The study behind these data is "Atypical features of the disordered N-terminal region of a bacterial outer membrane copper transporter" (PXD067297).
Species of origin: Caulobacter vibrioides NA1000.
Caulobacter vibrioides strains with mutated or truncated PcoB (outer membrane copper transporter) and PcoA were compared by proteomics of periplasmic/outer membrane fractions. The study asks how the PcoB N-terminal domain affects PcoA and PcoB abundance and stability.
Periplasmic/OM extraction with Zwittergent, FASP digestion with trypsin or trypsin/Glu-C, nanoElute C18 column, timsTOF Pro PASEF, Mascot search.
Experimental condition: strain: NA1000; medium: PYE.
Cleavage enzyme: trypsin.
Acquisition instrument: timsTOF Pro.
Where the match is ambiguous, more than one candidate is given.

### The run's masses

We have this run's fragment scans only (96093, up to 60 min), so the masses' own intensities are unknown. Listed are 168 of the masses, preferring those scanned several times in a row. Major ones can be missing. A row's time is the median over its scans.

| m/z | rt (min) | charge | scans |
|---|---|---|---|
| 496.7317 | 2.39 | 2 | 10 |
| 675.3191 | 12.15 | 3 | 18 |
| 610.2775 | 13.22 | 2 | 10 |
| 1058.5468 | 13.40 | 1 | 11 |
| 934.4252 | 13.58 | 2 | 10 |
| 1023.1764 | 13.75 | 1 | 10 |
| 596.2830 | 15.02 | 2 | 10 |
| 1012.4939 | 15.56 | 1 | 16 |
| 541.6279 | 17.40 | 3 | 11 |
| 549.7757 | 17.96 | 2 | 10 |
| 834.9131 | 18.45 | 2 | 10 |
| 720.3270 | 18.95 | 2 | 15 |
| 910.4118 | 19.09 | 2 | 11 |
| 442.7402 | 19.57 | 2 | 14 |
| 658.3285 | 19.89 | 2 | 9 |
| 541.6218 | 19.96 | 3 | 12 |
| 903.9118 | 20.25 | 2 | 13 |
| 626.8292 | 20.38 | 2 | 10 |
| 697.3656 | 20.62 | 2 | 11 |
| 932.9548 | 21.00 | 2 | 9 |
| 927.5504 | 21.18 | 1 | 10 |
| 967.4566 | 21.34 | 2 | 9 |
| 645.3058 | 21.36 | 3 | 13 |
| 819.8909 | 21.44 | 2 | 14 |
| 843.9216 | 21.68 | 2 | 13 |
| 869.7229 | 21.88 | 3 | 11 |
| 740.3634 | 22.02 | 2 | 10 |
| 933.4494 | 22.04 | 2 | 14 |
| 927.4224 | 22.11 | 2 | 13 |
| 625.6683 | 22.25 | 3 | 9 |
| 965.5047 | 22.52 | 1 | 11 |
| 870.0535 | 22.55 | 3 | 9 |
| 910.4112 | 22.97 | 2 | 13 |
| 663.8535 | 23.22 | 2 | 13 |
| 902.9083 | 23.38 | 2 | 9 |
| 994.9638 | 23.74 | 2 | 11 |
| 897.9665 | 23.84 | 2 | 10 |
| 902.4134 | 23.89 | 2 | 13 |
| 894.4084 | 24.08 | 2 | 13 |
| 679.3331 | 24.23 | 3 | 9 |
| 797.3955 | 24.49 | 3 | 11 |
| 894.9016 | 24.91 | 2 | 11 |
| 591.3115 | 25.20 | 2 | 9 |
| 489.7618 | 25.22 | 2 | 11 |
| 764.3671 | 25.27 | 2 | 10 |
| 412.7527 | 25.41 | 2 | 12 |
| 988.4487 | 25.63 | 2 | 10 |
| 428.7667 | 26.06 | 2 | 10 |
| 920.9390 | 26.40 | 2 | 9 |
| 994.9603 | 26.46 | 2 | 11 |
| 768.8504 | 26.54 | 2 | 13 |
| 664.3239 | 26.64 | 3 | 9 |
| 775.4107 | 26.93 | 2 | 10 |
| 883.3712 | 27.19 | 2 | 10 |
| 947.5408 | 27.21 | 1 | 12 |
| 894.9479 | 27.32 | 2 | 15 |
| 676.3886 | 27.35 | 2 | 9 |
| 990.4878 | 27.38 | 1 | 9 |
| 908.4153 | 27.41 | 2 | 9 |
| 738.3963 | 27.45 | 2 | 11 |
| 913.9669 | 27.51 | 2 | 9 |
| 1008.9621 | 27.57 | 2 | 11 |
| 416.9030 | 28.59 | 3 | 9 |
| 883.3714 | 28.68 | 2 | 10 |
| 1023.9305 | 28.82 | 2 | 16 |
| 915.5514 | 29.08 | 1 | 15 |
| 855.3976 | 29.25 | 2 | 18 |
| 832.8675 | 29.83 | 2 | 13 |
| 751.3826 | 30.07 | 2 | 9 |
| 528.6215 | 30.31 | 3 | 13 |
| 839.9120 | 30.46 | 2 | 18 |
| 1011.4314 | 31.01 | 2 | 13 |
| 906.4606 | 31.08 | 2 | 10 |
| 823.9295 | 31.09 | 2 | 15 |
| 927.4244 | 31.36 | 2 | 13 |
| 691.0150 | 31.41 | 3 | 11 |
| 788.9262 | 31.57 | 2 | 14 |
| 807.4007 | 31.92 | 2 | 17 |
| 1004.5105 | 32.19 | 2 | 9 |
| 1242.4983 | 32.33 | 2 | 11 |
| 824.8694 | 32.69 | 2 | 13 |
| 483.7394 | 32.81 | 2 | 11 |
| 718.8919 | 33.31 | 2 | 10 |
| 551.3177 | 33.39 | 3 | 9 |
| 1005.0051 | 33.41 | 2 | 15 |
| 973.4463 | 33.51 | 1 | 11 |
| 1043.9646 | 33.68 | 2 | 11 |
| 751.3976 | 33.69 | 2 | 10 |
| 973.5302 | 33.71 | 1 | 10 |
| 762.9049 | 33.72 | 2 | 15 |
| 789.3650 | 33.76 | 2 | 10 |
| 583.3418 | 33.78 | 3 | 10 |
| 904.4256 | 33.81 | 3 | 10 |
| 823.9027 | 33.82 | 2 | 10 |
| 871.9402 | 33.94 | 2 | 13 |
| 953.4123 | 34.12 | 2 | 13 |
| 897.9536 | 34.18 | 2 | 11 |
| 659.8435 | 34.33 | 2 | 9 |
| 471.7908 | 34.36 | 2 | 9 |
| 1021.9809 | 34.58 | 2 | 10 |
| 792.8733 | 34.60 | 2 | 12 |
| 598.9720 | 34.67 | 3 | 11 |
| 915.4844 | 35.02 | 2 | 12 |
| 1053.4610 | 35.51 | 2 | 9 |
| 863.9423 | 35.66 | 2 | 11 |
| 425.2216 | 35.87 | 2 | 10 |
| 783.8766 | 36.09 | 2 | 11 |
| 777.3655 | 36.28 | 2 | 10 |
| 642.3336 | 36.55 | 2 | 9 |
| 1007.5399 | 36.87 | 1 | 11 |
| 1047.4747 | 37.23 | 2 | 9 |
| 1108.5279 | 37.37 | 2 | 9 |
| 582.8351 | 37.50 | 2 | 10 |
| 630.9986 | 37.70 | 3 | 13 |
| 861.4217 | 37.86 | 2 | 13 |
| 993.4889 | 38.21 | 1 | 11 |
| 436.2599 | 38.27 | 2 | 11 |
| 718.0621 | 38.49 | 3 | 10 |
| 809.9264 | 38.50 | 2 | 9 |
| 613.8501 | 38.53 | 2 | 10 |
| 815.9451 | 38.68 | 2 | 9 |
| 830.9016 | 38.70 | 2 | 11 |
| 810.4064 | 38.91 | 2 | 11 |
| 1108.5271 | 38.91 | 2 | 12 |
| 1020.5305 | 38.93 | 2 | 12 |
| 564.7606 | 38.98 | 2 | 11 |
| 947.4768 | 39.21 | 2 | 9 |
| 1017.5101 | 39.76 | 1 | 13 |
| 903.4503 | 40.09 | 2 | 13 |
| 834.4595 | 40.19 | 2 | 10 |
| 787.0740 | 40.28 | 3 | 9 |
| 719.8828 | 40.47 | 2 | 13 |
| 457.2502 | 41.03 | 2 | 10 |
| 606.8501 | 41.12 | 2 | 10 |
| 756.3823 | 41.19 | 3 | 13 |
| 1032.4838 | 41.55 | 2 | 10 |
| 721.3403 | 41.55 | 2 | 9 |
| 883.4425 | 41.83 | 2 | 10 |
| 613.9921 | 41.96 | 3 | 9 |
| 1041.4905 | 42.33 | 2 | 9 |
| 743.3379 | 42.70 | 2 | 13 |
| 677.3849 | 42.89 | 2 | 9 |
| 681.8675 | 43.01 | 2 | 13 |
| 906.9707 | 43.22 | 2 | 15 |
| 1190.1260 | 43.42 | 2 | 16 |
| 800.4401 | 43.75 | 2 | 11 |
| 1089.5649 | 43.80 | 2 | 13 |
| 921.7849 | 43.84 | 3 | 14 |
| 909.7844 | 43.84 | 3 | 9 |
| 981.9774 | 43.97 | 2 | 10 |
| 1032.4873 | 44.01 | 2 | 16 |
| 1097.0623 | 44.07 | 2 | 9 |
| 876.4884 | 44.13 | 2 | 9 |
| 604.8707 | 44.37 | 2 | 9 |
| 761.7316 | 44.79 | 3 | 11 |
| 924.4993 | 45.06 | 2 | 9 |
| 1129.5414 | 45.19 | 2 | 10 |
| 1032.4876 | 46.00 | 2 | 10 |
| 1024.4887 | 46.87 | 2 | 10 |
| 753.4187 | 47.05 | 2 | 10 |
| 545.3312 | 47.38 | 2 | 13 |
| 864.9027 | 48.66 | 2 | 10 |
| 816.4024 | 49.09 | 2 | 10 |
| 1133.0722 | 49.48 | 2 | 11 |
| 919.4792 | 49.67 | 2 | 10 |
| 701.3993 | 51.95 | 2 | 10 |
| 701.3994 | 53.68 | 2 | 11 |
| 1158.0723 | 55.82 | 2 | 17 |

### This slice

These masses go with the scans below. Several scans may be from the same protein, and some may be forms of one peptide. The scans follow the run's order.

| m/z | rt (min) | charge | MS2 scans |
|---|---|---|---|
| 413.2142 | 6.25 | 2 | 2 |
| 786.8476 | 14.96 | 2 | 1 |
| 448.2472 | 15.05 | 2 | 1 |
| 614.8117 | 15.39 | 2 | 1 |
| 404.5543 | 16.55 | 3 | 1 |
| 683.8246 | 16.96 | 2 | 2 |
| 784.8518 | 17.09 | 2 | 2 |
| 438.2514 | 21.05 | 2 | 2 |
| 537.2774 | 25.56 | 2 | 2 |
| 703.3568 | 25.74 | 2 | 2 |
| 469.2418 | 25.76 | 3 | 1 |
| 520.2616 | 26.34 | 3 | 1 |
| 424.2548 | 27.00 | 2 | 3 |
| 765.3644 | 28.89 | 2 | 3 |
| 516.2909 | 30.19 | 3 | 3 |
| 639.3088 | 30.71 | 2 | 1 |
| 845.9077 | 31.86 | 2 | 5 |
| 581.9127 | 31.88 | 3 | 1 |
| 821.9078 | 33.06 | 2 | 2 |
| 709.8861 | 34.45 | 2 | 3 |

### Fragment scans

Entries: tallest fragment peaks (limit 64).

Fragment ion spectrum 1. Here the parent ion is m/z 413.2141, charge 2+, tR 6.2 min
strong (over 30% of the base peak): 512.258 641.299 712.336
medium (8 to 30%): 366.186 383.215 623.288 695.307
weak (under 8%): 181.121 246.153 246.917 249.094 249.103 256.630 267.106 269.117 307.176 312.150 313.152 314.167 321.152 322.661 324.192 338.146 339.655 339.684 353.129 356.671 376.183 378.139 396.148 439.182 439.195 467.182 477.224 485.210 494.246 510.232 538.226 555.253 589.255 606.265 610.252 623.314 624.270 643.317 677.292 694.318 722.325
Explained peaks:
246.153,y2 +AR
383.215,y3 +H
512.258,y4 +E
256.630,y4++
641.299,y5 +E
321.152,y5++
712.336,y6 +A
356.671,y6++
314.167,b3 +IAE
366.186,y3-NH3
494.246,y4-H2O
623.288,y5-H2O
624.270,y5-NH3
312.150,y5-H2O++
694.318,y6-H2O
695.307,y6-NH3
267.106,int(EH)
338.146,int(EHA)
378.139,int(EEH-H2O)
396.148,int(EEH)
Ranked matches:
#1 IAEEHAR (0.99)
From: Zn-dependent protease family protein (CCNA_00311, A0A0H3C495)

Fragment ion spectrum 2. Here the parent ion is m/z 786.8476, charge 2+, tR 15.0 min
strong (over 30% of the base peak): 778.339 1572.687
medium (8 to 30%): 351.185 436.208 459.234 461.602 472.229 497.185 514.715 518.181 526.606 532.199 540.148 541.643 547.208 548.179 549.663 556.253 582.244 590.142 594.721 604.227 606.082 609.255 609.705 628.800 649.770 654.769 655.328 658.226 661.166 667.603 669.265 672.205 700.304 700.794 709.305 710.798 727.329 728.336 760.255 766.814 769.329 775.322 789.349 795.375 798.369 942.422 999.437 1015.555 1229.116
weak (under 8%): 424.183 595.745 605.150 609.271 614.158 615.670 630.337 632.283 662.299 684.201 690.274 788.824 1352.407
Explained peaks:
436.208,y4
727.329,y6 +TW(+3.99)
798.369,y7 +A
942.422,y9 +GS
999.437,y10 +G
775.322,b9
609.255,y5-NH3
649.770,y13-NH3++
778.339,precursor-NH3++
Ranked matches:
#1 GVTNSDGGSATW(+3.99)SSSR (0.40)
From: Zn-dependent protease family protein (CCNA_00311, A0A0H3C495), if the peptide is right

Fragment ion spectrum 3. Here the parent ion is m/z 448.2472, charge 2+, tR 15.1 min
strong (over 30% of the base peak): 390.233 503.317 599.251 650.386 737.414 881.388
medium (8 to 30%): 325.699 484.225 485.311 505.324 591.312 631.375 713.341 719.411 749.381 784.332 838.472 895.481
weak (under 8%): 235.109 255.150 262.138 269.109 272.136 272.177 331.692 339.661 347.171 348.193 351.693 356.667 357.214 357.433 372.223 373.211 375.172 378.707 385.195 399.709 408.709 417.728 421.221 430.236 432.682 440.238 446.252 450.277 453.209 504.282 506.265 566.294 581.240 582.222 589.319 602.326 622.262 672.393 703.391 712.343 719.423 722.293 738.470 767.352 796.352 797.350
Explained peaks:
262.138,y2 +DK
390.233,y3 +K
503.317,y4 +L
650.386,y5 +F
325.699,y5++
737.414,y6 +S
838.472,y7 +T
506.265,b5
749.381,b7 +KD
372.223,y3-H2O
373.211,y3-NH3
485.311,y4-H2O
719.411,y6-H2O
375.172,b4-H2O
895.481,precursor
235.109,int(SF)
348.193,int(SFL)
357.214,int(LKD)
504.282,int(FLKD)
Ranked matches:
#1 GTSFLKDK (0.99)
From: Zn-dependent protease family protein (CCNA_00311, A0A0H3C495)

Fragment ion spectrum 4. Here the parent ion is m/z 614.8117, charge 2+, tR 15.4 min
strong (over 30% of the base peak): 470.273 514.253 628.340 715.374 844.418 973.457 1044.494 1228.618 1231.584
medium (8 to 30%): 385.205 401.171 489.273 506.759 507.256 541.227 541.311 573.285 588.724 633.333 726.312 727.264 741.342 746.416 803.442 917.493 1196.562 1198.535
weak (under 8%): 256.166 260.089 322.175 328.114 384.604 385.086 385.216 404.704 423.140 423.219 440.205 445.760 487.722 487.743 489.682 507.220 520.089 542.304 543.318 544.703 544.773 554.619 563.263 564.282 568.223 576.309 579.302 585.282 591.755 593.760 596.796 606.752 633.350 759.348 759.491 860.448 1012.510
Explained peaks:
470.273,y4
541.311,y5 +A
628.340,y6 +S
715.374,y7 +S
844.418,y8 +E
973.457,y9 +E
1044.494,y10 +A
256.166,b3 +LAA
385.205,b4 +E
514.253,b5 +E
759.348,b8 +SSA
1012.510,b10 +PR
506.759,b10++
741.342,b8-H2O
1228.618,precursor
507.256,b10++ isotope
Ranked matches:
#1 LAAEESSAPRPT (0.99)
From: O-antigen membrane transport protein (CCNA_01224, A0A0H3C6T7)

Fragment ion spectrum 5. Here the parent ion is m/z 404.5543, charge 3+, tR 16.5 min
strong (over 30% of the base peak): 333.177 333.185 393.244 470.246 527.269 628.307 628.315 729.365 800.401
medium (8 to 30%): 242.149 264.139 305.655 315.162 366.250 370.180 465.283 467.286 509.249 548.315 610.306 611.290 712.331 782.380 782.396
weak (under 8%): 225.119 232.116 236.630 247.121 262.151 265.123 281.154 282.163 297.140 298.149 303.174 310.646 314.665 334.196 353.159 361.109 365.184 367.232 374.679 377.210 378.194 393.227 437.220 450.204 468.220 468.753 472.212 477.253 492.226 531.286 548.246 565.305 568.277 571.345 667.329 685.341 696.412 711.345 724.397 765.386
Explained peaks:
262.151,y2 +SR
333.185,y3 +A
470.246,y4 +H
527.269,y5 +G
264.139,y5++
628.315,y6 +T
314.665,y6++
729.365,y7 +T
365.184,y7++
800.401,y8 +A
242.149,b2 +QL
509.249,y5-H2O
610.306,y6-H2O
611.290,y6-NH3
305.655,y6-H2O++
711.345,y7-H2O
712.331,y7-NH3
782.396,y8-H2O
465.283,b5-H2O
724.397,b8-H2O
353.159,int(GHAS)
Ranked matches:
#1 QLGLATTGHASR (0.99)
From: Zn-dependent protease family protein (CCNA_00311, A0A0H3C495)

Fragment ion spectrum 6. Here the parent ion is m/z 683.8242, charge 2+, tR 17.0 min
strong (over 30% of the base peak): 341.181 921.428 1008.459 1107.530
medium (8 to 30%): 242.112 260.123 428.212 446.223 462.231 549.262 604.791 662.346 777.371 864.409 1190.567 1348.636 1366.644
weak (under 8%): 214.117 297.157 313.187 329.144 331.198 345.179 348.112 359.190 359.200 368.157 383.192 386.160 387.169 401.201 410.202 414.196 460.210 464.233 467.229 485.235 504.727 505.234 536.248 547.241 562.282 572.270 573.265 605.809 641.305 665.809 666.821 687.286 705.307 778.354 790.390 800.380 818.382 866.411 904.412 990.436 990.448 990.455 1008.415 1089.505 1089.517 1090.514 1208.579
Explained peaks:
462.231,y4
549.262,y5 +S
662.346,y6 +I
777.371,y7 +D
864.409,y8 +S
921.428,y9 +G
1008.459,y10 +S
504.727,y10++
1107.530,y11 +V
1208.579,y12 +T
604.791,y12++
260.123,b3 +SAT
359.190,b4 +V
446.223,b5 +S
705.307,b8 +GSD
818.382,b9 +I
904.412,y9-NH3
990.448,y10-H2O
1089.517,y11-H2O
1090.514,y11-NH3
1190.567,y12-H2O
242.112,b3-H2O
341.181,b4-H2O
428.212,b5-H2O
485.235,b6-H2O
572.270,b7-H2O
687.286,b8-H2O
800.380,b9-H2O
331.198,a4
790.390,a9
1366.644,precursor
345.179,int(TVSG)
505.234,y10++ isotope
Ranked matches:
#1 SATVSGSDISSEAR (0.99)
From: Zn-dependent protease family protein (CCNA_00311, A0A0H3C495)

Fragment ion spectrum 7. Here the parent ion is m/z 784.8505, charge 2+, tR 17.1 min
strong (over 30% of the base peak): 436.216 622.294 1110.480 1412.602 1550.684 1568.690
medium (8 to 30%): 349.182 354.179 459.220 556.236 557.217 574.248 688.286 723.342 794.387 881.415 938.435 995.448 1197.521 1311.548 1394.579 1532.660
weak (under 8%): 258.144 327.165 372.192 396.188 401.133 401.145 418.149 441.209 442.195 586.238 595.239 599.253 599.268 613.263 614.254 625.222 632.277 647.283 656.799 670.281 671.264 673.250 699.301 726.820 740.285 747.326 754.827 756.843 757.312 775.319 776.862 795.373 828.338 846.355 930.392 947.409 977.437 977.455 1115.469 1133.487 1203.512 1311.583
Explained peaks:
349.182,y3 +SSR
436.216,y4 +S
622.294,y5 +W
723.342,y6 +T
794.387,y7 +A
881.415,y8 +S
441.209,y8++
938.435,y9 +G
995.448,y10 +G
1110.480,y11 +D
1197.521,y12 +S
599.253,y12++
1311.548,y13 +N
1412.602,y14 +T
258.144,b3 +GVT
372.192,b4 +N
459.220,b5 +S
574.248,b6 +D
688.286,b8 +GG
775.319,b9 +S
846.355,b10 +A
947.409,b11 +T
1133.487,b12 +W
1394.579,b15 +SSS
977.437,y10-H2O
647.283,y13-H2O++
747.326,y15-H2O++
354.179,b4-H2O
442.195,b5-NH3
556.236,b6-H2O
557.217,b6-NH3
613.263,b7-H2O
670.281,b8-H2O
671.264,b8-NH3
757.312,b9-H2O
828.338,b10-H2O
930.392,b11-NH3
1115.469,b12-H2O
1568.690,precursor
Ranked matches:
#1 GVTNSDGGSATWSSSR (0.99)
From: Zn-dependent protease family protein (CCNA_00311, A0A0H3C495)

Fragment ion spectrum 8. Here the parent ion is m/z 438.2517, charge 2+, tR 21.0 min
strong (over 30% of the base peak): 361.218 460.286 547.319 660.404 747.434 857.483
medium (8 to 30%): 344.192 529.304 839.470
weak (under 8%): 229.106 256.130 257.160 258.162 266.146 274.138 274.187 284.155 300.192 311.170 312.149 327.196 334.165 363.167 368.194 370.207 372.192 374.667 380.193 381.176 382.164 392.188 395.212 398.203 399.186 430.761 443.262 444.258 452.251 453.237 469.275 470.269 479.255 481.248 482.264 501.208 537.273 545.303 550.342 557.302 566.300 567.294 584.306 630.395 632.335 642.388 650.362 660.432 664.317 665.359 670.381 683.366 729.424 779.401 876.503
Explained peaks:
274.187,y2 +VR
361.218,y3 +S
460.286,y4 +V
547.319,y5 +S
660.404,y6 +L
747.434,y7 +S
257.160,y2-NH3
344.192,y3-NH3
443.262,y4-NH3
529.304,y5-H2O
642.388,y6-H2O
729.424,y7-H2O
311.170,b3-H2O
398.203,b4-H2O
399.186,b4-NH3
584.306,b6-H2O
683.366,b7-H2O
256.130,int(SVS-H2O)
274.138,int(SVS)
300.192,int(LSV)
Ranked matches:
#1 QSLSVSVR (0.99)
From: Zn-dependent protease family protein (CCNA_00311, A0A0H3C495)

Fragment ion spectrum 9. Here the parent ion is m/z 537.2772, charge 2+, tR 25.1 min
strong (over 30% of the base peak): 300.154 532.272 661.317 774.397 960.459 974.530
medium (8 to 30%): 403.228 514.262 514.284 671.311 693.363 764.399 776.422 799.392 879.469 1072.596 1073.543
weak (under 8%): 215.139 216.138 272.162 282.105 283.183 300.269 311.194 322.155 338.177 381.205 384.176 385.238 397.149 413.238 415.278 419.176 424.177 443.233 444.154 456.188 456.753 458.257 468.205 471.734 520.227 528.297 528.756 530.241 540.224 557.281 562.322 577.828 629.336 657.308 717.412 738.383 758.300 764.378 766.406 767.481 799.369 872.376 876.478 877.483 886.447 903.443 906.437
Explained peaks:
403.228,y3 +VER
532.272,y4 +E
661.317,y5 +E
774.397,y6 +L
903.443,y7 +E
960.459,y8 +G
300.154,b3 +LGE
413.238,b4 +L
514.262,y4-H2O
322.155,y5-H2O++
471.734,y8-H2O++
272.162,a3
1073.543,precursor
Ranked matches:
#1 LGELEEVER (0.99)
From: Zn-dependent protease family protein (CCNA_00311, A0A0H3C495)
Likely also present: VPIAMSQTVK (2+), giving y6 693.363, y7 764.399, y8 877.483, y9 974.530

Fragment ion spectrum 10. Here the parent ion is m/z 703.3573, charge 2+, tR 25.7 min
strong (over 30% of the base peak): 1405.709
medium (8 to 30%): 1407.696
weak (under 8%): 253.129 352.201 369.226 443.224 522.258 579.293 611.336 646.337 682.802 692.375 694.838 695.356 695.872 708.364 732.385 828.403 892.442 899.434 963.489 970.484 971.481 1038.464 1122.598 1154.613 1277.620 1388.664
Explained peaks:
522.258,y4
692.375,y6 +AV
892.442,y8 +AE
963.489,y9 +A
1277.620,y13
443.224,b5
694.838,precursor-NH3++
1405.709,precursor
Ranked matches:
#1 KAGADAAEAVFAER (0.90)
From: Zn-dependent protease family protein (CCNA_00311, A0A0H3C495)
Likely also present: DHALAAC(+57.02)GLEPPR (2+), giving y3 369.226, y7 828.403, y8 899.434, b10 1038.464

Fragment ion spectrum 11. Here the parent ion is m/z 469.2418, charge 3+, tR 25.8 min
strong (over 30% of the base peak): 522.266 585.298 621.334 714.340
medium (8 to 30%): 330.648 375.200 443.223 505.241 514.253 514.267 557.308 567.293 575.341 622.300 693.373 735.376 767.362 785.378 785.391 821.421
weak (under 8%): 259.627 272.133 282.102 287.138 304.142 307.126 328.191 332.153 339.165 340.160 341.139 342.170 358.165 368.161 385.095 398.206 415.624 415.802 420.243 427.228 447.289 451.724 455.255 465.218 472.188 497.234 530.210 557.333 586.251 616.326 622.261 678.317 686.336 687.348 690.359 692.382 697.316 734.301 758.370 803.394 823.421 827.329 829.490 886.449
Explained peaks:
375.200,y3 +AER
522.266,y4 +F
621.334,y5 +V
821.421,y7 +EA
443.223,b5
514.267,b6 +A
585.298,b7 +A
714.340,b8 +E
785.378,b9 +A
287.138,y2-NH3
505.241,y4-NH3
803.394,y7-H2O
497.234,b6-NH3
567.293,b7-H2O
697.316,b8-NH3
767.362,b9-H2O
Ranked matches:
#1 KAGADAAEAVFAER (0.99)
From: Zn-dependent protease family protein (CCNA_00311, A0A0H3C495)

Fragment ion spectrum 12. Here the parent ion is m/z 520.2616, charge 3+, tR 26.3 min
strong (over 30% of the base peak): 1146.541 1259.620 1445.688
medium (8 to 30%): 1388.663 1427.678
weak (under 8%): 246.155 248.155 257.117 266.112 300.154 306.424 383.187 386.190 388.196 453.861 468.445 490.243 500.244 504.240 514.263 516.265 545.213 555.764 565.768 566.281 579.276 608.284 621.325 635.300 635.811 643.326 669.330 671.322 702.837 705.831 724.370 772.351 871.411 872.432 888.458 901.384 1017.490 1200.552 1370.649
Compared with scan 9, this peptide measures about 485.22 Da heavier. Recurring here: scan 9's b3. Moved by the same mass: that scan's y3 to 888.458 (y7 here), y4 to 1017.490 (y8 here), y5 to 1146.541 (y9 here), y6 to 1259.620 (y10 here), y7 to 1388.663 (y11 here).
Explained peaks:
246.155,y2 +AR
504.240,y4 +EE
888.458,y7 +VER
1017.490,y8 +E
1146.541,y9 +E
1259.620,y10 +L
1388.663,y11 +E
1445.688,y12 +G
300.154,b3 +LGE
671.322,b6 +LEE
772.351,y6-NH3
386.190,y6-H2O++
500.244,y8-H2O++
1370.649,y11-H2O
1427.678,y12-H2O
643.326,a6
514.263,int(EVER)
Ranked matches:
#1 LGELEEVEREEAR (0.99)
From: Zn-dependent protease family protein (CCNA_00311, A0A0H3C495)

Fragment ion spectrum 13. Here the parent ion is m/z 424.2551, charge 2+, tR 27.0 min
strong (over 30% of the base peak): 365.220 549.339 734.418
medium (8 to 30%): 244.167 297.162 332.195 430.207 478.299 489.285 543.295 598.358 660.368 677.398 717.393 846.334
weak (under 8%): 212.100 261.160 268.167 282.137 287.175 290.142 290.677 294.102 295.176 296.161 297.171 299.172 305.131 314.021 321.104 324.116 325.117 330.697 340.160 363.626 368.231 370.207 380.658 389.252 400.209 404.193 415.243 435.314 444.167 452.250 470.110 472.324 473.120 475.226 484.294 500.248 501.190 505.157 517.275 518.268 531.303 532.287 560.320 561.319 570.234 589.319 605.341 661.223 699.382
Explained peaks:
365.220,y3 +FAK
478.299,y4 +I
549.339,y5 +A
677.398,y6 +Q
734.418,y7 +G
299.172,b3 +LGQ
370.207,b4 +A
660.368,y6-NH3
717.393,y7-NH3
261.160,int(IF)
332.195,int(AIF)
Ranked matches:
#1 LGQAIFAK (0.99)
From: Zn-dependent protease family protein (CCNA_00311, A0A0H3C495)

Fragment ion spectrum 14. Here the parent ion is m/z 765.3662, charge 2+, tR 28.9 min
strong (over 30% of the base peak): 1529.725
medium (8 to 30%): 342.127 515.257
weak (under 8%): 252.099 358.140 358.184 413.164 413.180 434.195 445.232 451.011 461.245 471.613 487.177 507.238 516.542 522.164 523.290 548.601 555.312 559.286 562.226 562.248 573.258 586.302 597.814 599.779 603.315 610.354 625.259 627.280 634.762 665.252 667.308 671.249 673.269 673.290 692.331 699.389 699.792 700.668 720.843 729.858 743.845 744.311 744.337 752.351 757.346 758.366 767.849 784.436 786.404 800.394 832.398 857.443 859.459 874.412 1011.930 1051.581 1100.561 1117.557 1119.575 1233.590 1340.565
Explained peaks:
515.257,y4
586.302,y5 +A
699.389,y6 +L
786.404,y7 +S
857.443,y8 +A
1117.557,y10 +PY
559.286,y10++
729.858,y13++ +PED
413.164,b4
673.290,b6 +PY
744.311,b7 +A
720.843,y13-H2O++
1529.725,precursor
Ranked matches:
#1 APEDPYASLAPQDR (0.99)
From: Zn-dependent protease family protein (CCNA_00311, A0A0H3C495)

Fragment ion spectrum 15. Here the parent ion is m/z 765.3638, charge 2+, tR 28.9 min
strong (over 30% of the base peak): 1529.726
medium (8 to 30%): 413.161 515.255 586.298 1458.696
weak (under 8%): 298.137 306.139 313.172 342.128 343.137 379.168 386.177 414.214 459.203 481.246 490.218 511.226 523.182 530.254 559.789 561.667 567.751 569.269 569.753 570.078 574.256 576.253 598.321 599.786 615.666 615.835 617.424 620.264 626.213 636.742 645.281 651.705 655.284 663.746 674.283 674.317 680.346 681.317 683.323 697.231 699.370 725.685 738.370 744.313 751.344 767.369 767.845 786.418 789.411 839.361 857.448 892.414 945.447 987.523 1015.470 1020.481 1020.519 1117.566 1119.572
Same precursor as scan 14 and at about the same time. Recurring here: that scan's b4, b7, y4, y5, y7, y8 and y10.
Explained peaks:
515.255,y4
586.298,y5 +A
699.370,y6 +L
786.418,y7 +S
857.448,y8 +A
1020.519,y9 +Y
1117.566,y10 +P
681.317,y12++ +ED
1458.696,y13 +P
298.137,b3 +APE
413.161,b4 +D
744.313,b7 +PYA
1015.470,b10 +SLA
569.269,y5-NH3
655.284,b6-H2O
1529.726,precursor
342.128,int(PED)
Ranked matches:
#1 APEDPYASLAPQDR (0.99)
From: Zn-dependent protease family protein (CCNA_00311, A0A0H3C495)

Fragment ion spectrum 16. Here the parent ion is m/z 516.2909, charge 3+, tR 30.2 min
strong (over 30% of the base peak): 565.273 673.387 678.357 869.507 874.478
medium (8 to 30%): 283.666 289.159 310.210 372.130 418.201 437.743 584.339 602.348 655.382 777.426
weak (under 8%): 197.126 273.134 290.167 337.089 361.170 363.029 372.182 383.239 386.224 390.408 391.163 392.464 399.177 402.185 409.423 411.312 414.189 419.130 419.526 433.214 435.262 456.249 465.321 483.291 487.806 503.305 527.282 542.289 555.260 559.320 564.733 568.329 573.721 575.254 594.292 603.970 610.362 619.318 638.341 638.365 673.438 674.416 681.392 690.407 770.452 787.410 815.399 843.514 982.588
Explained peaks:
289.159,y2 +NR
418.201,y3 +E
565.273,y4 +F
678.357,y5 +I
777.426,y6 +V
874.478,y7 +P
437.743,y7++
602.348,b6
673.387,b7 +A
869.507,b9 +PV
435.262,b9++
982.588,b10 +I
483.291,b5-H2O
584.339,b6-H2O
655.382,b7-H2O
310.210,int(PVI)
361.170,int(ASTT)
391.163,int(FEN)
Ranked matches:
#1 KIASTTAPVIFENR (0.99)
From: Zn-dependent protease family protein (CCNA_00311, A0A0H3C495)

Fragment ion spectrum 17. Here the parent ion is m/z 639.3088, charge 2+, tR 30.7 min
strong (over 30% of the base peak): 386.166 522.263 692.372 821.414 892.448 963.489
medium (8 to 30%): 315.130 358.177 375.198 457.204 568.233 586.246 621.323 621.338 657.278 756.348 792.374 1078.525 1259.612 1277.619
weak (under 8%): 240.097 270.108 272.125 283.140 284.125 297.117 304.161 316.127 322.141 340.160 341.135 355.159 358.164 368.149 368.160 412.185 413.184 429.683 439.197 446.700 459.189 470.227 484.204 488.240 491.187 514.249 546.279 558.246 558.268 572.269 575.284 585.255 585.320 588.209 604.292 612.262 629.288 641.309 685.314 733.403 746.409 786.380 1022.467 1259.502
Against scan 10, this peptide measures about 128.10 Da lighter. Shared peaks include that scan's y4, y6, y8 and y9. Moved by the same mass: that scan's b5 to 315.130 (b4 here).
Explained peaks:
304.161,y2 +ER
375.198,y3 +A
522.263,y4 +F
621.338,y5 +V
692.372,y6 +A
821.414,y7 +E
892.448,y8 +A
963.489,y9 +A
1078.525,y10 +D
575.284,y11++ +A
315.130,b4
386.166,b5 +A
457.204,b6 +A
586.246,b7 +E
657.278,b8 +A
756.348,b9 +V
358.177,y3-NH3
297.117,b4-H2O
368.160,b5-H2O
439.197,b6-H2O
568.233,b7-H2O
629.288,a8
1277.619,precursor
272.125,int(AAE)
Ranked matches:
#1 AGADAAEAVFAER (0.99)
From: Zn-dependent protease family protein (CCNA_00311, A0A0H3C495)

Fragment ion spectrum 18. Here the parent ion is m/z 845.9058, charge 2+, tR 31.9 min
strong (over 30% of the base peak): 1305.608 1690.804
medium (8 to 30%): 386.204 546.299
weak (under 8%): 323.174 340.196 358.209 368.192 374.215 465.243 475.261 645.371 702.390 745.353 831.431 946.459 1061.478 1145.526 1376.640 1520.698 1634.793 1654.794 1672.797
Explained peaks:
374.215,y3 +QAR
475.261,y4 +T
546.299,y5 +A
645.371,y6 +V
702.390,y7 +G
831.431,y8 +E
946.459,y9 +D
1061.478,y10 +D
1305.608,y12 +PF
1376.640,y13 +A
1520.698,y15 +GS
386.204,b5
745.353,b8 +PFD
368.192,b5-H2O
465.243,b6-H2O
358.209,a5
1690.804,precursor
Ranked matches:
#1 GLGSAPFDDEGVATQAR (0.99)
From: Zn-dependent protease family protein (CCNA_00311, A0A0H3C495)

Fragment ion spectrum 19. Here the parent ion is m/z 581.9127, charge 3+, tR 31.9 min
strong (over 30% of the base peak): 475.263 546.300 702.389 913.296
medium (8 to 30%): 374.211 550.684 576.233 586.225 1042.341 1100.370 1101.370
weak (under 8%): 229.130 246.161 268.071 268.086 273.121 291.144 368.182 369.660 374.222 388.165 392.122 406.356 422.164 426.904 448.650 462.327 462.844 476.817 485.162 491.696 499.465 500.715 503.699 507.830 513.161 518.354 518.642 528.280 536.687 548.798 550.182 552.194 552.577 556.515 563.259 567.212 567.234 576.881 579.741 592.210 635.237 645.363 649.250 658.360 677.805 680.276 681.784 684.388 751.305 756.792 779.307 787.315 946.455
Against scan 18, the neutral mass is about 52.92 Da heavier. Recurring here: that scan's y3, y4, y5, y6, y7 and y9.
Explained peaks:
246.161,y2 +AR
374.211,y3 +Q
475.263,y4 +T
546.300,y5 +A
645.363,y6 +V
702.389,y7 +G
946.455,y9 +DE
787.315,y15++
913.296,b9
1042.341,b10 +E
229.130,y2-NH3
528.280,y5-H2O
684.388,y7-H2O
576.233,precursor-NH3+++
Ranked matches:
#1 GLGSAPFDDEGVATQAR with an iron(III) ion in place of three protons (+52.911 Da) (unlocalised) (0.90)
From: Zn-dependent protease family protein (CCNA_00311, A0A0H3C495)

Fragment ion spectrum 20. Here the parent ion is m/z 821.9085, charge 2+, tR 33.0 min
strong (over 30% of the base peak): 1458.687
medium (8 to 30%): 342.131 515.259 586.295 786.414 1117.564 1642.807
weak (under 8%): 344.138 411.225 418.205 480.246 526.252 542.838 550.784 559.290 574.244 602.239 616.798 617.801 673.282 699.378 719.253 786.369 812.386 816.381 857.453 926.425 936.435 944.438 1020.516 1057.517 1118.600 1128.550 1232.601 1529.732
Against scan 14, this peptide measures about 113.08 Da heavier. The peaks in common include scan 14's y4, y5, y6, y7, y8, y10 and y10++. Moved by the same mass: that scan's b4 to 526.252 (b5 here), b6 to 786.369 (b7 here).
Explained peaks:
418.205,y3 +QDR
515.259,y4 +P
586.295,y5 +A
699.378,y6 +L
786.414,y7 +S
857.453,y8 +A
1020.516,y9 +Y
1117.564,y10 +P
559.290,y10++
1232.601,y11 +D
616.798,y11++
1458.687,y13 +PE
1529.732,y14 +A
411.225,b4
526.252,b5 +D
786.369,b7 +PY
944.438,b9 +AS
1057.517,b10 +L
1128.550,b11 +A
926.425,b9-H2O
1642.807,precursor
342.131,int(PED)
673.282,int(PEDPYA)
Ranked matches:
#1 LAPEDPYASLAPQDR (0.99)
From: Zn-dependent protease family protein (CCNA_00311, A0A0H3C495)

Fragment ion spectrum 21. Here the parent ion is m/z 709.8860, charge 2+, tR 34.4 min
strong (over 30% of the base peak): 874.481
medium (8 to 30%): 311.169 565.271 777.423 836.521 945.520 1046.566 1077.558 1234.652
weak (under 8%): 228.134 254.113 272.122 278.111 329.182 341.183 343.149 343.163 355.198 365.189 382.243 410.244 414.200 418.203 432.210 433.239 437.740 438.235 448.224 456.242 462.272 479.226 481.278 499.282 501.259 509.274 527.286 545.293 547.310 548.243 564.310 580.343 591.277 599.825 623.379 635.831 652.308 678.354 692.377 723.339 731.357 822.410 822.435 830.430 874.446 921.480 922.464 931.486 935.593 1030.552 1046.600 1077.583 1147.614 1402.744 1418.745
Relative to scan 16, the neutral mass is about 128.09 Da lighter. The peaks in common include scan 16's y3, y4, y5, y6, y7 and y7++. Moved by the same mass: scan 16's b7 to 545.293 (b6 here).
Explained peaks:
418.203,y3 +ENR
565.271,y4 +F
678.354,y5 +I
777.423,y6 +V
874.481,y7 +P
437.740,y7++
945.520,y8 +A
1046.566,y9 +T
1147.614,y10 +T
1234.652,y11 +S
545.293,b6
548.243,y4-NH3
355.198,b4-H2O
456.242,b5-H2O
527.286,b6-H2O
Ranked matches:
#1 IASTTAPVIFENR (0.99)
From: Zn-dependent protease family protein (CCNA_00311, A0A0H3C495)

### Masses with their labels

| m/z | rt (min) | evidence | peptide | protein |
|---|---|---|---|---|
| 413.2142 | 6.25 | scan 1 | IAEEHAR | Zn-dependent protease family protein (A0A0H3C495) |
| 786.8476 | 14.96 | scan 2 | GVTNSDGGSATW(+3.99)SSSR (only a guess) | Zn-dependent protease family protein (A0A0H3C495), if the peptide is right |
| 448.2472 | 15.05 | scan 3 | GTSFLKDK | Zn-dependent protease family protein (A0A0H3C495) |
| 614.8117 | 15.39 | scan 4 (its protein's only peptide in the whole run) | LAAEESSAPRPT | O-antigen membrane transport protein (A0A0H3C6T7) (rests on one peptide) |
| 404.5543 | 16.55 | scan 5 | QLGLATTGHASR | Zn-dependent protease family protein (A0A0H3C495) |
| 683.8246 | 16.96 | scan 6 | SATVSGSDISSEAR | Zn-dependent protease family protein (A0A0H3C495) |
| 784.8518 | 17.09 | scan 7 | GVTNSDGGSATWSSSR | Zn-dependent protease family protein (A0A0H3C495) |
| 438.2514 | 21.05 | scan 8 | QSLSVSVR | Zn-dependent protease family protein (A0A0H3C495) |
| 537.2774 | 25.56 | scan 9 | LGELEEVER | Zn-dependent protease family protein (A0A0H3C495) |
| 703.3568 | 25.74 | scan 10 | KAGADAAEAVFAER | Zn-dependent protease family protein (A0A0H3C495) |
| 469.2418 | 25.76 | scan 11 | KAGADAAEAVFAER | Zn-dependent protease family protein (A0A0H3C495) |
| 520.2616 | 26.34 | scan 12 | LGELEEVEREEAR | Zn-dependent protease family protein (A0A0H3C495) |
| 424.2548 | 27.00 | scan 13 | LGQAIFAK | Zn-dependent protease family protein (A0A0H3C495) |
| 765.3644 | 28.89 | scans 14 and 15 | APEDPYASLAPQDR | Zn-dependent protease family protein (A0A0H3C495) |
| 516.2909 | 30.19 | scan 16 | KIASTTAPVIFENR | Zn-dependent protease family protein (A0A0H3C495) |
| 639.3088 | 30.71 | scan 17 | AGADAAEAVFAER | Zn-dependent protease family protein (A0A0H3C495) |
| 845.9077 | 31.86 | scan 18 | GLGSAPFDDEGVATQAR | Zn-dependent protease family protein (A0A0H3C495) |
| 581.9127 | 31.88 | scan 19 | GLGSAPFDDEGVATQAR with an iron(III) ion in place of three protons (+52.911 Da); the site is not settled | Zn-dependent protease family protein (A0A0H3C495) |
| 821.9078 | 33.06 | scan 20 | LAPEDPYASLAPQDR | Zn-dependent protease family protein (A0A0H3C495) |
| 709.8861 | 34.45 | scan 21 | IASTTAPVIFENR | Zn-dependent protease family protein (A0A0H3C495) |

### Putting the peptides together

- Scans 1, 3, 5, 6, 7, 8, 9, 10, 11, 12, 13, 14, 15, 16, 17, 18, 19, 20 and 21: 16 peptides of Zn-dependent protease family protein (CCNA_00311, A0A0H3C495). These scans cover residues 15-49, 61-74, 87-101, 129-135, 139-154, 223-236, 257-272, 285-301 and 321-332 of its 443 residues. Scan 2 may belong here too.